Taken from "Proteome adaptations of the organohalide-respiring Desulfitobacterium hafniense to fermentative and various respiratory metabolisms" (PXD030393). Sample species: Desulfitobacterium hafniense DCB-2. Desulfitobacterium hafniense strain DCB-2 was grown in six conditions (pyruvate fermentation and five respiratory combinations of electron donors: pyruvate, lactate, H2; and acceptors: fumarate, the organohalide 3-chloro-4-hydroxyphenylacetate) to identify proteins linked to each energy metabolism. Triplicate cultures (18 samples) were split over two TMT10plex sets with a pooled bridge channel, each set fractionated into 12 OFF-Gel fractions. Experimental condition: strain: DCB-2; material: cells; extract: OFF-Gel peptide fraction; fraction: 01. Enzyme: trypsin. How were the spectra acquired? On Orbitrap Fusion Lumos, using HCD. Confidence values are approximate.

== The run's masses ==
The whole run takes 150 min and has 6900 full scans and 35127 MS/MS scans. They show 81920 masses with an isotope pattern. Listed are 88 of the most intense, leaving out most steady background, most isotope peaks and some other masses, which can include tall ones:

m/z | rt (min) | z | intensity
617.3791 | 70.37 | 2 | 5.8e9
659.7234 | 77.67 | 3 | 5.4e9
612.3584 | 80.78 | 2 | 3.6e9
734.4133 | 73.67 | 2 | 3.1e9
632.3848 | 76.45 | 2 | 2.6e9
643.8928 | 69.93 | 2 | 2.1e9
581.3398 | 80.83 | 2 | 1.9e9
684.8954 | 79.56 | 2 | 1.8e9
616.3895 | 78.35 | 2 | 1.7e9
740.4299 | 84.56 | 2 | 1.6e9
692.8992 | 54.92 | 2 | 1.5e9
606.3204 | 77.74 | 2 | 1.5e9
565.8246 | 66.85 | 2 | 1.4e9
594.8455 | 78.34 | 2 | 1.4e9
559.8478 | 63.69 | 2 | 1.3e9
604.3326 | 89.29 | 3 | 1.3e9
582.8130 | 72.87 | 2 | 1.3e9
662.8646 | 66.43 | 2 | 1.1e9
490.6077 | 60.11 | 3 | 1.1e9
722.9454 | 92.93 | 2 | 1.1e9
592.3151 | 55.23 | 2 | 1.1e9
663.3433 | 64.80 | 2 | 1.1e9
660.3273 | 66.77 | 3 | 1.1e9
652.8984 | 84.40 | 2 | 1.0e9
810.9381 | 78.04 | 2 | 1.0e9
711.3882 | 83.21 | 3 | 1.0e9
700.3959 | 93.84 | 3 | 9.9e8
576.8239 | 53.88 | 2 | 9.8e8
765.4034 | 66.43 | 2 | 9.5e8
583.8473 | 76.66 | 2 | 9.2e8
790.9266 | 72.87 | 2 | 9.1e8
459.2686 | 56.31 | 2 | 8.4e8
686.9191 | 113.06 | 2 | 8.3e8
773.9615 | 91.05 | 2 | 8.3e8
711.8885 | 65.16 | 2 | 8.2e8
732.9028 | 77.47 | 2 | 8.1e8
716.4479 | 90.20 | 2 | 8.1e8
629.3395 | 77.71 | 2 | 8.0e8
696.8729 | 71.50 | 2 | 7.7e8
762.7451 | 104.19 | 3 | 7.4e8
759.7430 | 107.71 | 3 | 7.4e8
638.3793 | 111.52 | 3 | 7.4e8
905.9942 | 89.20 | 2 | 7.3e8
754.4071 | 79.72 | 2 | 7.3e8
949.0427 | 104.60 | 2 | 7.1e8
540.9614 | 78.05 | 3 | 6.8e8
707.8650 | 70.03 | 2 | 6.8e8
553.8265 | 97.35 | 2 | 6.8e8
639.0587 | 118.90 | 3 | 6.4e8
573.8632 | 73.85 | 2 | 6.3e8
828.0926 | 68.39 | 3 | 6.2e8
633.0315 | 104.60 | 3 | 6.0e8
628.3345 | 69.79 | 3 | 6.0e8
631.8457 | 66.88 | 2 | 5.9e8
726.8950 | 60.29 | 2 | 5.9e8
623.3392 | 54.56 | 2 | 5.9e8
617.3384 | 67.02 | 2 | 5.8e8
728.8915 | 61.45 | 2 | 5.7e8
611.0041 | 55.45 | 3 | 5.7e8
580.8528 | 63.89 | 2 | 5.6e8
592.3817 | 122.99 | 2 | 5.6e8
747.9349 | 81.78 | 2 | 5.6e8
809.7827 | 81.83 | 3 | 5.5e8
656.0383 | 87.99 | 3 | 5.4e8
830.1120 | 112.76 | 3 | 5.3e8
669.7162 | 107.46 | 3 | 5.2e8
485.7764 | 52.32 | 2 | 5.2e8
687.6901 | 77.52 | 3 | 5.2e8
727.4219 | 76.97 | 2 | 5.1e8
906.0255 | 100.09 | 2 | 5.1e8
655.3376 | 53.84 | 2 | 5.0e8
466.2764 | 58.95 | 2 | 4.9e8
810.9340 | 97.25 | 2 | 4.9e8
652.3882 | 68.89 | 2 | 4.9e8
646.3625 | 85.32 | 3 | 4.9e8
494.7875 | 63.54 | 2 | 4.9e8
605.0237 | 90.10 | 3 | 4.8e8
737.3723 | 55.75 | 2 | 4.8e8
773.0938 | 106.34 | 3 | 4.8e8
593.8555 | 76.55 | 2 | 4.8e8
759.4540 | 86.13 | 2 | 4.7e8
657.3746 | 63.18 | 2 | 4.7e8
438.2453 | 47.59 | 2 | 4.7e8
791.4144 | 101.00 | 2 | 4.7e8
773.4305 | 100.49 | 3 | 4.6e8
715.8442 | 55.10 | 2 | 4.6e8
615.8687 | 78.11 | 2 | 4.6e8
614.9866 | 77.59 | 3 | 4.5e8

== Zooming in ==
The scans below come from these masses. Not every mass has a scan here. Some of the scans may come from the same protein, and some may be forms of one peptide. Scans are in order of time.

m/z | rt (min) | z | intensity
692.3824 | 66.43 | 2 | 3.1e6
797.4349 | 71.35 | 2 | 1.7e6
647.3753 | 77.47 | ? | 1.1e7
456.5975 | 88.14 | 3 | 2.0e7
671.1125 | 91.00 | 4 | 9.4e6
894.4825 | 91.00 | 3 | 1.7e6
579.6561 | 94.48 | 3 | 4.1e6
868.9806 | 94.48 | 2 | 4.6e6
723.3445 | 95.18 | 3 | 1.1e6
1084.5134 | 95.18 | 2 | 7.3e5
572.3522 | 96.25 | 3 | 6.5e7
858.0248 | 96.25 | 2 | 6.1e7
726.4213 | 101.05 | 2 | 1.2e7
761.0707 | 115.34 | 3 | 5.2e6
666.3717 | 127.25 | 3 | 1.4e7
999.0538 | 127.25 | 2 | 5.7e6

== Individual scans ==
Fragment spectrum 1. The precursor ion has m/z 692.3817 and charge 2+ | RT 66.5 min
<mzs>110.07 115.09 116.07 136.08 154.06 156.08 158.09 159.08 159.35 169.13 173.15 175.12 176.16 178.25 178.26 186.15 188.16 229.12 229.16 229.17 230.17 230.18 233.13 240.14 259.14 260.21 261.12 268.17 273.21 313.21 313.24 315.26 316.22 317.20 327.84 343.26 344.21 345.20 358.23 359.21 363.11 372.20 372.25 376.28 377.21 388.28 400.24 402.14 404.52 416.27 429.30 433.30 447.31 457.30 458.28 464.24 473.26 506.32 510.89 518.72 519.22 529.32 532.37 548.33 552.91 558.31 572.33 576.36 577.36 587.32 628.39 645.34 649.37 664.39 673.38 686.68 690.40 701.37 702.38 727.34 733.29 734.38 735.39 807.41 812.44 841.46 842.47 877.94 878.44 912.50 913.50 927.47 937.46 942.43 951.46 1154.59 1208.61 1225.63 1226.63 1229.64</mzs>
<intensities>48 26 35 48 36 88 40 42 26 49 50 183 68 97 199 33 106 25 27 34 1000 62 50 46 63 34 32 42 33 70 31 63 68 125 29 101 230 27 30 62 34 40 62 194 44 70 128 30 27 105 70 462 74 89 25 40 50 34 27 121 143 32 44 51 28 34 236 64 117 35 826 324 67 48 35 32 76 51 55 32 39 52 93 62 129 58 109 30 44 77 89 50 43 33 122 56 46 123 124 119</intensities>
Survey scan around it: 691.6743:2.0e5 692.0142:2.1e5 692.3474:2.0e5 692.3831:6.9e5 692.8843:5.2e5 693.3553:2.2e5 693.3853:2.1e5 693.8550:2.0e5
Peptide matches: {"(tmt)-NIDYTN(deam)GK(tmt)": 0.99}
Protein: Glycosyl transferase family 2 (Dhaf_4188, B8FTV3)
Ion assignments: 136.08 [Imm-Y], 230.17 [whole tag], 316.22 [a1], 344.21 [b1], 376.28 [y1], 416.27 [y2-NH3], 429.30 [a2], 433.30 [y2], 457.30 [b2], 464.24 [y6^2], 548.33 [y3], 572.33 [b3], 649.37 [y4], 735.39 [b4], 812.44 [y5], 927.47 [y6], 951.46 [b6]

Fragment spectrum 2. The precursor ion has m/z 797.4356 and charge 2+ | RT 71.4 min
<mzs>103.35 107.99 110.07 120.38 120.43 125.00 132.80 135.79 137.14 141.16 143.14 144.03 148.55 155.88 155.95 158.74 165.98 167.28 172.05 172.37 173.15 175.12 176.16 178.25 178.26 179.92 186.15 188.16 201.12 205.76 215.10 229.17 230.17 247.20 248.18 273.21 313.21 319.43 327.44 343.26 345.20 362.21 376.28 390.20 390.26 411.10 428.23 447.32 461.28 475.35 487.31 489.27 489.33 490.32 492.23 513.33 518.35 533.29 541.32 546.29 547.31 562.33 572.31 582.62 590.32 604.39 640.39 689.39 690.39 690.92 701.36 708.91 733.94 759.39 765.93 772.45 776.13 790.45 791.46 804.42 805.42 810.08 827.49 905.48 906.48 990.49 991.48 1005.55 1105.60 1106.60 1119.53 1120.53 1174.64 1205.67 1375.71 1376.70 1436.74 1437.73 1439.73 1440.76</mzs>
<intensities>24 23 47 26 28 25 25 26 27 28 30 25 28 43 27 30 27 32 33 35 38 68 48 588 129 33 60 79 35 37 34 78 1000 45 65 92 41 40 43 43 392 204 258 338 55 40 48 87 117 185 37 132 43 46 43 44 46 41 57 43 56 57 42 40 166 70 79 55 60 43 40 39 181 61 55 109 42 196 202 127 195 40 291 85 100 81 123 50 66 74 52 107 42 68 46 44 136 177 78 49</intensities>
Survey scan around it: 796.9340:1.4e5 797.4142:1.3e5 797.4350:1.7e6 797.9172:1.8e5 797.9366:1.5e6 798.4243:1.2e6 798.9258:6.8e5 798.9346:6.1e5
Peptide matches: {"(tmt)-C(cam)VTVDGEEVK(tmt)": 0.99}
Protein: Stage 0 sporulation protein A homolog (Dhaf_2940, B8FYP0)
Ion assignments: 230.17 [whole tag], 362.21 [a1], 376.28 [y1], 390.20 [b1], 461.28 [a2], 475.35 [y2], 489.27 [b2], 562.33 [a3], 572.31 [b3-H2O], 590.32 [b3], 604.39 [y3], 689.39 [b4], 772.45 [y5-H2O], 790.45 [y5], 804.42 [b5], 905.48 [y6], 990.49 [b7], 1105.60 [y8], 1106.60 [y8 M+1], 1119.53 [b8]

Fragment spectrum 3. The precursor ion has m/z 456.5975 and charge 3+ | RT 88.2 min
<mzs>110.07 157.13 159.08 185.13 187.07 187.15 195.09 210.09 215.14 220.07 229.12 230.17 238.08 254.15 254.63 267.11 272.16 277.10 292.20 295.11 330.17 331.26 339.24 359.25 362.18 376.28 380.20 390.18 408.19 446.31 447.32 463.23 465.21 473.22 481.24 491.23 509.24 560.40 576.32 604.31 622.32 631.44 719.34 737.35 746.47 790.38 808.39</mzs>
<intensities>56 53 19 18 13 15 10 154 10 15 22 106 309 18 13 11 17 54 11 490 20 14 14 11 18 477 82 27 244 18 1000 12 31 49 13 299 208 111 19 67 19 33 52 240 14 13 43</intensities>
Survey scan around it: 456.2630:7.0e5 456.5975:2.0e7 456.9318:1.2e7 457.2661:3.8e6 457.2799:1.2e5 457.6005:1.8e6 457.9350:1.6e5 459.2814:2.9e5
Peptide matches: {"(tmt)-LSAC(cam)M(ox)IAK(tmt)": 0.70}
Protein: Glycosyl transferase family 2 (Dhaf_4188, B8FTV3), if the peptide is right
Ion assignments: 230.17 [whole tag], 359.25 [y1-NH3], 376.28 [y1], 447.32 [y2], 560.40 [y3], 790.38 [b5-H2O], 808.39 [b5]

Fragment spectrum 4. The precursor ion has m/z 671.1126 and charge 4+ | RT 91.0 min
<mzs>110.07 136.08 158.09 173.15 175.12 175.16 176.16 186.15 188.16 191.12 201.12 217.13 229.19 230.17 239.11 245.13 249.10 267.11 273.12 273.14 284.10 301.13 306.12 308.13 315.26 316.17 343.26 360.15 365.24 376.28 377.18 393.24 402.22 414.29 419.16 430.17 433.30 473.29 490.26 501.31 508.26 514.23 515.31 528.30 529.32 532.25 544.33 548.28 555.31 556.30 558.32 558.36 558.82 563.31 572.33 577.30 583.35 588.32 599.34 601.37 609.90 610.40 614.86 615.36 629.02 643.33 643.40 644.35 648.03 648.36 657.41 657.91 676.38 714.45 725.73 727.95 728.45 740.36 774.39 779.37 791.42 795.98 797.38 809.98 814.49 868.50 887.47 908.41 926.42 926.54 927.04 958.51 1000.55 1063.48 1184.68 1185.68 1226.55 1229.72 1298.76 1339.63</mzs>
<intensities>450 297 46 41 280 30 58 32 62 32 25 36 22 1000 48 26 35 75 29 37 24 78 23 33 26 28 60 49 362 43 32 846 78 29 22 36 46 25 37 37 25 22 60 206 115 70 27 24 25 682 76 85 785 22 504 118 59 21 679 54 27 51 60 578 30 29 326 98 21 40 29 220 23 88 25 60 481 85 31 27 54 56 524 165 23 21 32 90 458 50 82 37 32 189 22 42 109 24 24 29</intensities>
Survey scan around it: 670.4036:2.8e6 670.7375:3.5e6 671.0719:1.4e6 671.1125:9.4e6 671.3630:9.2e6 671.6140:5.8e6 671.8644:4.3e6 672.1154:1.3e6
Peptide matches: {"(tmt)-LADDK(tmt)DLLIYHEGYSLSDR": 0.99}
Protein: Glycosyl transferase family 2 (Dhaf_4188, B8FTV3)
Ion assignments: 110.07 [Imm-H], 136.08 [Imm-Y], 158.09 [y1-NH3], 175.12 [y1], 201.12 [internal SL], 230.17 [whole tag], 239.11 [internal HE-CO], 249.10 [internal HE-H2O], 267.11 [internal HE], 273.12 [y2-NH3], 273.14 [internal YH-CO], 301.13 [internal YH], 308.13 [internal GYS], 315.26 [a1], 343.26 [b1], 360.15 [y3-NH3], 377.18 [y3], 414.29 [b2], 430.17 [internal YHE], 473.29 [internal DK(tmt)], 490.26 [y4], 501.31 [b5^2], 529.32 [b3], 532.25 [y9^2], 558.82 [b6^2], 577.30 [y5], 588.32 [internal DDK(tmt)], 615.36 [b7^2], 629.02 [b12^3], 644.35 [b4], 648.03 [b13^3], 648.36 [b13^3 M+1], 728.45 [b9^2], 740.36 [y6], 779.37 [y7-H2O], 797.38 [y7], 809.98 [b10^2], 908.41 [y8-H2O], 926.42 [y8], 1063.48 [y9], 1226.55 [y10], 1229.72 [b7], 1339.63 [y11]

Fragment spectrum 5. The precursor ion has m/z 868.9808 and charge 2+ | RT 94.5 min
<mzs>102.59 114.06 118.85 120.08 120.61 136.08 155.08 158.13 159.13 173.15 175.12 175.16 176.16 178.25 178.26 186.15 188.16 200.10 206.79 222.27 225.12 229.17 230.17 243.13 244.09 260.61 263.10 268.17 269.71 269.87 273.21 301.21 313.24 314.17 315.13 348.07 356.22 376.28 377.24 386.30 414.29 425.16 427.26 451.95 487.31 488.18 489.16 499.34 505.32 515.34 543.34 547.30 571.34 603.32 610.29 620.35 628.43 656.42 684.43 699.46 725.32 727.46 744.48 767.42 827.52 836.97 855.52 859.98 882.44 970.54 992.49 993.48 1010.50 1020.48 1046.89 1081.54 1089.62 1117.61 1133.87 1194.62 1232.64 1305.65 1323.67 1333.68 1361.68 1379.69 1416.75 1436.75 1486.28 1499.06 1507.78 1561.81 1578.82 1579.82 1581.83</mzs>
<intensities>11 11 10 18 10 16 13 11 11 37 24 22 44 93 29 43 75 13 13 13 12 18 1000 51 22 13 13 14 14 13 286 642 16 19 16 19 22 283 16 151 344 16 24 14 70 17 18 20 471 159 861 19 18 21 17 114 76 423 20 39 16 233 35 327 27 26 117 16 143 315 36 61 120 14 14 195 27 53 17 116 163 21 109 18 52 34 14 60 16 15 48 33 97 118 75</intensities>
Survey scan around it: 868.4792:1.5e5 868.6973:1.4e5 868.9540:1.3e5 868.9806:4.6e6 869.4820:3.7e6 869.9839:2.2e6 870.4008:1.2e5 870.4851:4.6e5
Peptide matches: {"(tmt)-AIELAQDFDEK(tmt)": 0.99}
Protein: Glycosyl transferase family 2 (Dhaf_4188, B8FTV3)
Ion assignments: 120.08 [Imm-F], 200.10 [internal AQ], 225.12 [internal IE-H2O], 230.17 [whole tag], 243.13 [internal IE], 244.09 [internal QD], 263.10 [internal DF], 273.21 [a1], 301.21 [b1], 314.17 [internal ELA], 315.13 [internal AQD], 356.22 [internal IEL], 376.28 [y1], 386.30 [a2], 414.29 [b2], 427.26 [internal IELA], 487.31 [y2-H2O], 505.32 [y2], 515.34 [a3], 543.34 [b3], 603.32 [y3-NH3], 620.35 [y3], 628.43 [a4], 656.42 [b4], 699.46 [a5], 727.46 [b5], 767.42 [y4], 827.52 [a6], 855.52 [b6], 859.98 [p-H2O^2], 882.44 [y5], 970.54 [b7], 992.49 [y6-H2O], 993.48 [y6-NH3], 1010.50 [y6], 1081.54 [y7], 1089.62 [a8], 1117.61 [b8], 1194.62 [y8], 1232.64 [b9], 1305.65 [y9-H2O], 1323.67 [y9], 1333.68 [a10], 1361.68 [b10], 1436.75 [y10]

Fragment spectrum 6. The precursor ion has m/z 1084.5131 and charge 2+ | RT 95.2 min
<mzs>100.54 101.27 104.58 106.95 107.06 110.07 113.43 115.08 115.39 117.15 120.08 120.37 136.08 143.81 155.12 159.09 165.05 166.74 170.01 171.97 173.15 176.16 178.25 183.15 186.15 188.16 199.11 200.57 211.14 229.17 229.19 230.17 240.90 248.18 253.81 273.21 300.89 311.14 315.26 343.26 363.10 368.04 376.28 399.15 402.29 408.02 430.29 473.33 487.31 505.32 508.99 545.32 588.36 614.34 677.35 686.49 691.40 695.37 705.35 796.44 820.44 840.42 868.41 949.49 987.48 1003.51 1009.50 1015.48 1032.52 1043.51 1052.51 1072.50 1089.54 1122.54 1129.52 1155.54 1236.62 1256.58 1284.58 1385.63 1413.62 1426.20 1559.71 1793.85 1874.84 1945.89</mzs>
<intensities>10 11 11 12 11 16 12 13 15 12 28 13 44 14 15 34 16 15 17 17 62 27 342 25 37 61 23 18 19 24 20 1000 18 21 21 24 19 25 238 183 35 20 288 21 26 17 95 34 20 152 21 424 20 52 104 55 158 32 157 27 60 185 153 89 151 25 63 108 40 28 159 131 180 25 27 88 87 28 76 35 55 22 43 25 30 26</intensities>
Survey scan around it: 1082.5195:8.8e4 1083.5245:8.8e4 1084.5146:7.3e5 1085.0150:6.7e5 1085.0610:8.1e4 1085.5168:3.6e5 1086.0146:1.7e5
Peptide matches: {"(tmt)-ISDC(cam)YFGM(ox)EEWEK(tmt)": 0.99}
Protein: Glycosyl transferase family 2 (Dhaf_4188, B8FTV3)
Ion assignments: 120.08 [Imm-F], 136.08 [Imm-Y], 159.09 [Imm-W], 230.17 [whole tag], 315.26 [a1], 343.26 [b1], 363.10 [internal SDC(cam)], 376.28 [y1], 402.29 [a2], 430.29 [b2], 487.31 [y2-H2O], 505.32 [y2], 545.32 [b3], 677.35 [a4], 691.40 [y3], 705.35 [b4], 820.44 [y4], 840.42 [a5], 868.41 [b5], 949.49 [y5], 987.48 [a6], 1015.48 [b6], 1032.52 [y6-CH4SO], 1052.51 [p-CH4SO^2], 1072.50 [b7], 1089.54 [y7-CH4SO], 1155.54 [b8-CH4SO], 1236.62 [y8-CH4SO], 1284.58 [b9-CH4SO], 1413.62 [b10-CH4SO], 1559.71 [y10-CH4SO]

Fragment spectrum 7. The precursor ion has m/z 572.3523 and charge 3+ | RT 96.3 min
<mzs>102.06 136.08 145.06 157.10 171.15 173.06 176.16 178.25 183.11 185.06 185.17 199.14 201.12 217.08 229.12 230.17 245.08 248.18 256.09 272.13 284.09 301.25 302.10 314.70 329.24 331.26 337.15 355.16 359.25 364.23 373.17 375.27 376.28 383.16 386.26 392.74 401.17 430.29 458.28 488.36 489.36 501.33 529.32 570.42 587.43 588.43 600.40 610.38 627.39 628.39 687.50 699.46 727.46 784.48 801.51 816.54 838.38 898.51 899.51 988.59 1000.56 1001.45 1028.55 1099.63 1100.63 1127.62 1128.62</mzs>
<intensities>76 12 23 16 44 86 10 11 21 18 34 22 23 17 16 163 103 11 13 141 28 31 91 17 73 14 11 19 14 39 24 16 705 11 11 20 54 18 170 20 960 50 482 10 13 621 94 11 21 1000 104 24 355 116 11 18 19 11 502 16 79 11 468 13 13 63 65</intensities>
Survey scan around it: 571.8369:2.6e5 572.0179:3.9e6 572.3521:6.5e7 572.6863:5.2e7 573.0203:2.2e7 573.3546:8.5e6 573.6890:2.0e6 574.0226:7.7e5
Peptide matches: {"(tmt)-VEAVVGDEVVLK(tmt)": 0.99}
Protein: Extracellular solute-binding protein family 3 (Dhaf_4550, B8FWQ3)
Ion assignments: 102.06 [Imm-E], 145.06 [internal GD-CO], 157.10 [internal VG], 171.15 [internal VV-CO], 173.06 [internal GD], 199.14 [internal VV], 201.12 [internal EV-CO], 217.08 [internal DE-CO], 229.12 [internal EV], 230.17 [whole tag], 245.08 [internal DE], 272.13 [internal VGD], 284.09 [internal GDE-H2O], 301.25 [a1], 302.10 [internal GDE], 329.24 [b1], 359.25 [y1-NH3], 376.28 [y1], 401.17 [internal VGDE], 430.29 [a2], 458.28 [b2], 489.36 [y2], 501.33 [a3], 529.32 [b3], 570.42 [y3-H2O], 588.43 [y3], 600.40 [a4], 610.38 [b4-H2O], 628.39 [b4], 687.50 [y4], 699.46 [a5], 727.46 [b5], 784.48 [b6], 816.54 [y5], 899.51 [b7], 988.59 [y7], 1000.56 [a8], 1028.55 [b8], 1099.63 [a9], 1100.63 [a9 M+1], 1127.62 [b9], 1128.62 [b9 M+1]

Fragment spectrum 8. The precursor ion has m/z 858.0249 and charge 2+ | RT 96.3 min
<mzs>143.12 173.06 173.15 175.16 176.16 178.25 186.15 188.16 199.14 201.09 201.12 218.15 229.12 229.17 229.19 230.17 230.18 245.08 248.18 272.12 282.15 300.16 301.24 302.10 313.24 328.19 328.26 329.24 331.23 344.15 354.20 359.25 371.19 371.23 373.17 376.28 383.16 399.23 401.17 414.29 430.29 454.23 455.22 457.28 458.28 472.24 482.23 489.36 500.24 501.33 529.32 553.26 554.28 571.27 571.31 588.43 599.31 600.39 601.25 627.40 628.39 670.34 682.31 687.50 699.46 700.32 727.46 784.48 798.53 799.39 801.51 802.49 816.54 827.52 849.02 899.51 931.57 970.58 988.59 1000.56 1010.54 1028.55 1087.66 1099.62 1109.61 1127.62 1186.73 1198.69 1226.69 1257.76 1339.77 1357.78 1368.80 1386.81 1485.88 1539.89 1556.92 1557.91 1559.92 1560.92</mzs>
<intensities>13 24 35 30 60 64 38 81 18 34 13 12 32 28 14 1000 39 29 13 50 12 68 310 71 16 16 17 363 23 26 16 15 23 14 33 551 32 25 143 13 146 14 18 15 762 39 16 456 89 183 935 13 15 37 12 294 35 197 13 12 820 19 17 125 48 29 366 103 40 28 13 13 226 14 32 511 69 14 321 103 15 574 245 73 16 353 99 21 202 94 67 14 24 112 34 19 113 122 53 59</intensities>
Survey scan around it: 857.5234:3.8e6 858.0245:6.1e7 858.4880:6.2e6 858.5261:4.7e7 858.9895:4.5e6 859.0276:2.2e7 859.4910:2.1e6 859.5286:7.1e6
Same neutral mass as scan 7, in a different charge state and at about the same time. Shared peaks include that scan's b8, b9, y1, y2, y3, y4, y5 and y7.
Peptide matches: {"(tmt)-VEAVVGDEVVLK(tmt)": 0.99}
Protein: Extracellular solute-binding protein family 3 (Dhaf_4550, B8FWQ3)
Ion assignments: 173.06 [internal GD], 199.14 [internal VV], 201.09 [internal EA], 201.12 [internal EV-CO], 229.12 [internal EV], 230.17 [whole tag], 245.08 [internal DE], 272.12 [internal VGD], 282.15 [internal EAV-H2O], 300.16 [internal EAV], 301.24 [a1], 302.10 [internal GDE], 328.19 [internal EVV], 329.24 [b1], 344.15 [internal DEV], 359.25 [y1-NH3], 371.19 [internal VVGD], 376.28 [y1], 399.23 [internal EAVV], 401.17 [internal VGDE], 430.29 [a2], 457.28 [y6-H2O^2], 458.28 [b2], 489.36 [y2], 501.33 [a3], 529.32 [b3], 588.43 [y3], 600.39 [a4], 628.39 [b4], 687.50 [y4], 699.46 [a5], 727.46 [b5], 784.48 [b6], 798.53 [y5-H2O], 816.54 [y5], 849.02 [p-H2O^2], 899.51 [b7], 931.57 [y6], 970.58 [y7-H2O], 988.59 [y7], 1000.56 [a8], 1010.54 [b8-H2O], 1028.55 [b8], 1087.66 [y8], 1099.62 [a9], 1109.61 [b9-H2O], 1127.62 [b9], 1186.73 [y9], 1198.69 [a10], 1226.69 [b10], 1257.76 [y10], 1339.77 [b11], 1368.80 [y11-H2O], 1386.81 [y11]

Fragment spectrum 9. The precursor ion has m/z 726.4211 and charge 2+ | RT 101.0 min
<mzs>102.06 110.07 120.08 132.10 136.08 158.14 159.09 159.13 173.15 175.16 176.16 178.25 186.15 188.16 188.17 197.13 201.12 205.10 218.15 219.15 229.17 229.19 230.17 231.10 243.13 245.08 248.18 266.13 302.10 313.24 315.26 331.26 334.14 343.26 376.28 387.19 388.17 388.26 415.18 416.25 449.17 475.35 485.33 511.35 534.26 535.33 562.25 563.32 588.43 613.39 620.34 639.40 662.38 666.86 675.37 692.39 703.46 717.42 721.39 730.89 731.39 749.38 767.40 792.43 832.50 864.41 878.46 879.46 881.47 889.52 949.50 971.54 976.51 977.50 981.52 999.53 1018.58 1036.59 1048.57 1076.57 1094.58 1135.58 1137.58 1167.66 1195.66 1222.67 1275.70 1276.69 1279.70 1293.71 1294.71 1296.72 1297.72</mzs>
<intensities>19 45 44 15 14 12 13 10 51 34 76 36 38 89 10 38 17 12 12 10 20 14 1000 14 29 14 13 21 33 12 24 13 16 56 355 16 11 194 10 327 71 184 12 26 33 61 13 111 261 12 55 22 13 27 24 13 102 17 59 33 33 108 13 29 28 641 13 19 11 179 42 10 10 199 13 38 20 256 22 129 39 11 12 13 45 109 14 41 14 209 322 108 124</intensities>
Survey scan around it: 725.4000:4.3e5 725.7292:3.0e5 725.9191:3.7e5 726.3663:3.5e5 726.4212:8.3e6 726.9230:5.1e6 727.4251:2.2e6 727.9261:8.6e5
Peptide matches: {"(tmt)-WFGEDIVK(tmt)": 0.99}
Protein: Extracellular solute-binding protein family 3 (Dhaf_4550, B8FWQ3)
Ion assignments: 102.06 [Imm-E], 120.08 [Imm-F], 159.09 [Imm-W], 205.10 [internal FG], 230.17 [whole tag], 245.08 [internal ED], 302.10 [internal GED], 334.14 [internal FGE], 376.28 [y1], 388.26 [a1], 415.18 [internal GEDI], 416.25 [b1], 449.17 [internal FGED], 475.35 [y2], 535.33 [a2], 563.32 [b2], 588.43 [y3], 620.34 [b3], 703.46 [y4], 717.42 [p-H2O^2], 721.39 [a4], 749.38 [b4], 832.50 [y5], 864.41 [b5], 889.52 [y6], 949.50 [a6], 977.50 [b6], 1018.58 [y7-H2O], 1036.59 [y7], 1048.57 [a7], 1076.57 [b7]

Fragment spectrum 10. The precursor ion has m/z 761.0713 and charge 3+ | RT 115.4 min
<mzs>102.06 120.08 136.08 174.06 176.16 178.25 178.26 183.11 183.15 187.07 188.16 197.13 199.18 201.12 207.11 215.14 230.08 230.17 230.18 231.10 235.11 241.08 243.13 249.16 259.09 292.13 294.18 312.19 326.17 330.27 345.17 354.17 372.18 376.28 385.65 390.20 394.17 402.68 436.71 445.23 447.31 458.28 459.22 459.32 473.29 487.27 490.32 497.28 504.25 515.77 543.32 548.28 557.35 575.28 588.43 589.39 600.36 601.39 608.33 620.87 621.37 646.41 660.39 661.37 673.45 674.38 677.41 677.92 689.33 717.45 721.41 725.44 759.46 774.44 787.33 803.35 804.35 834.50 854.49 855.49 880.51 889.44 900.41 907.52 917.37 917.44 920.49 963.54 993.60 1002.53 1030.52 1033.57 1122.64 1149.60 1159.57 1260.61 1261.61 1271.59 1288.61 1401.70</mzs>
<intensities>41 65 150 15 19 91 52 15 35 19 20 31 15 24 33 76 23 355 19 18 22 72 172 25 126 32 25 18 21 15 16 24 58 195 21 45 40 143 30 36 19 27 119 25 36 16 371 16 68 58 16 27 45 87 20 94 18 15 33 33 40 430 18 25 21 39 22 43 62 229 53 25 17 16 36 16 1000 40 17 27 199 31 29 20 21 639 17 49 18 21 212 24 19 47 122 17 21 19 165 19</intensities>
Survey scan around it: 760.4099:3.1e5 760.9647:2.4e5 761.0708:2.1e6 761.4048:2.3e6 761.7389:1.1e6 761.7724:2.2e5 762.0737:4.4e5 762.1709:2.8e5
Peptide matches: {"(tmt)-C(cam)NANDILEEIYAGVNK(tmt)": 0.99}
Protein: Glycosyl transferase family 2 (Dhaf_4188, B8FTV3)
Ion assignments: 102.06 [Imm-E], 136.08 [Imm-Y], 207.11 [internal YA-CO], 215.14 [internal LE-CO], 230.08 [internal ND], 230.17 [whole tag], 231.10 [internal EE-CO], 235.11 [internal YA], 241.08 [internal EE-H2O], 243.13 [internal LE], 259.09 [internal EE], 292.13 [internal YAG], 354.17 [internal LEE-H2O], 372.18 [internal LEE], 376.28 [y1], 390.20 [b1], 473.29 [y2-NH3], 490.32 [y2], 504.25 [b2], 575.28 [b3], 589.39 [y3], 646.41 [y4], 674.38 [y10-NH3^2], 689.33 [b4], 717.45 [y5], 787.33 [b5-NH3], 804.35 [b5], 880.51 [y6], 889.44 [a6], 900.41 [b6-NH3], 917.44 [b6], 993.60 [y7], 1002.53 [a7], 1030.52 [b7], 1122.64 [y8], 1159.57 [b8], 1260.61 [a9], 1261.61 [a9 M+1], 1271.59 [b9-NH3], 1288.61 [b9], 1401.70 [b10]

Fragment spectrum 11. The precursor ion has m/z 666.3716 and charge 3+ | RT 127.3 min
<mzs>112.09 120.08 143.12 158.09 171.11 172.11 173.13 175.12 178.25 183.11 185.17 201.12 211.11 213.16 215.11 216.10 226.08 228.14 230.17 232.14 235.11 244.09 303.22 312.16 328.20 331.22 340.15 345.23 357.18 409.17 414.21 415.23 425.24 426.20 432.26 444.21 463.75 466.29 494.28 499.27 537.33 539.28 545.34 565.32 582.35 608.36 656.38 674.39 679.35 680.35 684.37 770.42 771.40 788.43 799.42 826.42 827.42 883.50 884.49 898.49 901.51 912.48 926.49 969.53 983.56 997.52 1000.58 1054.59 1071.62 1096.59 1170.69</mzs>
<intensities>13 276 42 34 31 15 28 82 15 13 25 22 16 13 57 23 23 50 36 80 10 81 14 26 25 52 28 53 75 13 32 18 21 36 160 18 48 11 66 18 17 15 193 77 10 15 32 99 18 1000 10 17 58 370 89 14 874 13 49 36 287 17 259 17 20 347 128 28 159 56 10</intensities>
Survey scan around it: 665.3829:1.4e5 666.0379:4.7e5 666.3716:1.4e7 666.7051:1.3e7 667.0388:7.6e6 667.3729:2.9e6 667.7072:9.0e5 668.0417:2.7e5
Peptide matches: {"(tmt)-TYADFVAVLNELSIGR": 0.99}
Protein: Extracellular solute-binding protein family 3 (Dhaf_4550, B8FWQ3)
Ion assignments: 112.09 [Imm-R-NH3], 120.08 [Imm-F], 143.12 [internal VA-CO], 158.09 [y1-NH3], 171.11 [internal VA], 173.13 [internal LS-CO], 175.12 [y1], 183.11 [internal LS-H2O], 185.17 [internal VL-CO], 201.12 [internal LS], 213.16 [internal VL], 215.11 [y2-NH3], 216.10 [internal NE-CO], 226.08 [internal NE-H2O], 228.14 [internal LN], 230.17 [whole tag], 232.14 [y2], 235.11 [internal YA], 244.09 [internal NE], 303.22 [a1], 328.20 [y3-NH3], 331.22 [b1], 345.23 [y3], 357.18 [internal LNE], 415.23 [y4-NH3], 432.26 [y4], 444.21 [internal NELS], 466.29 [a2], 494.28 [b2], 537.33 [a3], 545.34 [y5], 565.32 [b3], 656.38 [y6-H2O], 674.39 [y6], 680.35 [b4], 770.42 [y7-H2O], 771.40 [y7-NH3], 788.43 [y7], 799.42 [a5], 827.42 [b5], 883.50 [y8-H2O], 884.49 [y8-NH3], 898.49 [a6], 901.51 [y8], 926.49 [b6], 969.53 [a7], 983.56 [y9-NH3], 997.52 [b7], 1000.58 [y9], 1054.59 [y10-NH3], 1071.62 [y10], 1096.59 [b8], 1170.69 [y11]

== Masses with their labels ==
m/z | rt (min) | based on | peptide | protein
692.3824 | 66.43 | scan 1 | (tmt)-NIDYTN(deam)GK(tmt) | Glycosyl transferase family 2 (B8FTV3)
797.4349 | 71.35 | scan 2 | (tmt)-C(cam)VTVDGEEVK(tmt) | Stage 0 sporulation protein A homolog (B8FYP0)
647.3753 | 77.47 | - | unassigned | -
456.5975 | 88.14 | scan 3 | (tmt)-LSAC(cam)M(ox)IAK(tmt) (uncertain) | Glycosyl transferase family 2 (B8FTV3), if the peptide is right
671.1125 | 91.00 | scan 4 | (tmt)-LADDK(tmt)DLLIYHEGYSLSDR | Glycosyl transferase family 2 (B8FTV3)
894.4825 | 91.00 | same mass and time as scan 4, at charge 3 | (tmt)-LADDK(tmt)DLLIYHEGYSLSDR | Glycosyl transferase family 2 (B8FTV3)
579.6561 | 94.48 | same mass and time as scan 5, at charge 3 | (tmt)-AIELAQDFDEK(tmt) | Glycosyl transferase family 2 (B8FTV3)
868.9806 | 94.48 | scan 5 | (tmt)-AIELAQDFDEK(tmt) | Glycosyl transferase family 2 (B8FTV3)
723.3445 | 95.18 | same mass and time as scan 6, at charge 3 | (tmt)-ISDC(cam)YFGM(ox)EEWEK(tmt) | Glycosyl transferase family 2 (B8FTV3)
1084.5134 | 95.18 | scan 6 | (tmt)-ISDC(cam)YFGM(ox)EEWEK(tmt) | Glycosyl transferase family 2 (B8FTV3)
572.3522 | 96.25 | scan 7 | (tmt)-VEAVVGDEVVLK(tmt) | Extracellular solute-binding protein family 3 (B8FWQ3)
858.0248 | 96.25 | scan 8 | (tmt)-VEAVVGDEVVLK(tmt) | Extracellular solute-binding protein family 3 (B8FWQ3)
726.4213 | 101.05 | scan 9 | (tmt)-WFGEDIVK(tmt) | Extracellular solute-binding protein family 3 (B8FWQ3)
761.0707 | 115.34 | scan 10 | (tmt)-C(cam)NANDILEEIYAGVNK(tmt) | Glycosyl transferase family 2 (B8FTV3)
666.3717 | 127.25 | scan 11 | (tmt)-TYADFVAVLNELSIGR | Extracellular solute-binding protein family 3 (B8FWQ3)
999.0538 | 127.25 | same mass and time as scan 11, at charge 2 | (tmt)-TYADFVAVLNELSIGR | Extracellular solute-binding protein family 3 (B8FWQ3)

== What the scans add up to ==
- Scans 1, 4, 5, 6 and 10: 5 peptides of Glycosyl transferase family 2 (Dhaf_4188, B8FTV3). These scans cover residues 114-121, 161-179, 207-219, 254-269 and 522-532 of its 644 residues. Scan 3 may belong here too.
- Scans 7, 8, 9 and 11: 3 peptides of Extracellular solute-binding protein family 3 (Dhaf_4550, B8FWQ3). These scans cover residues 183-210 and 267-274 of its 274 residues.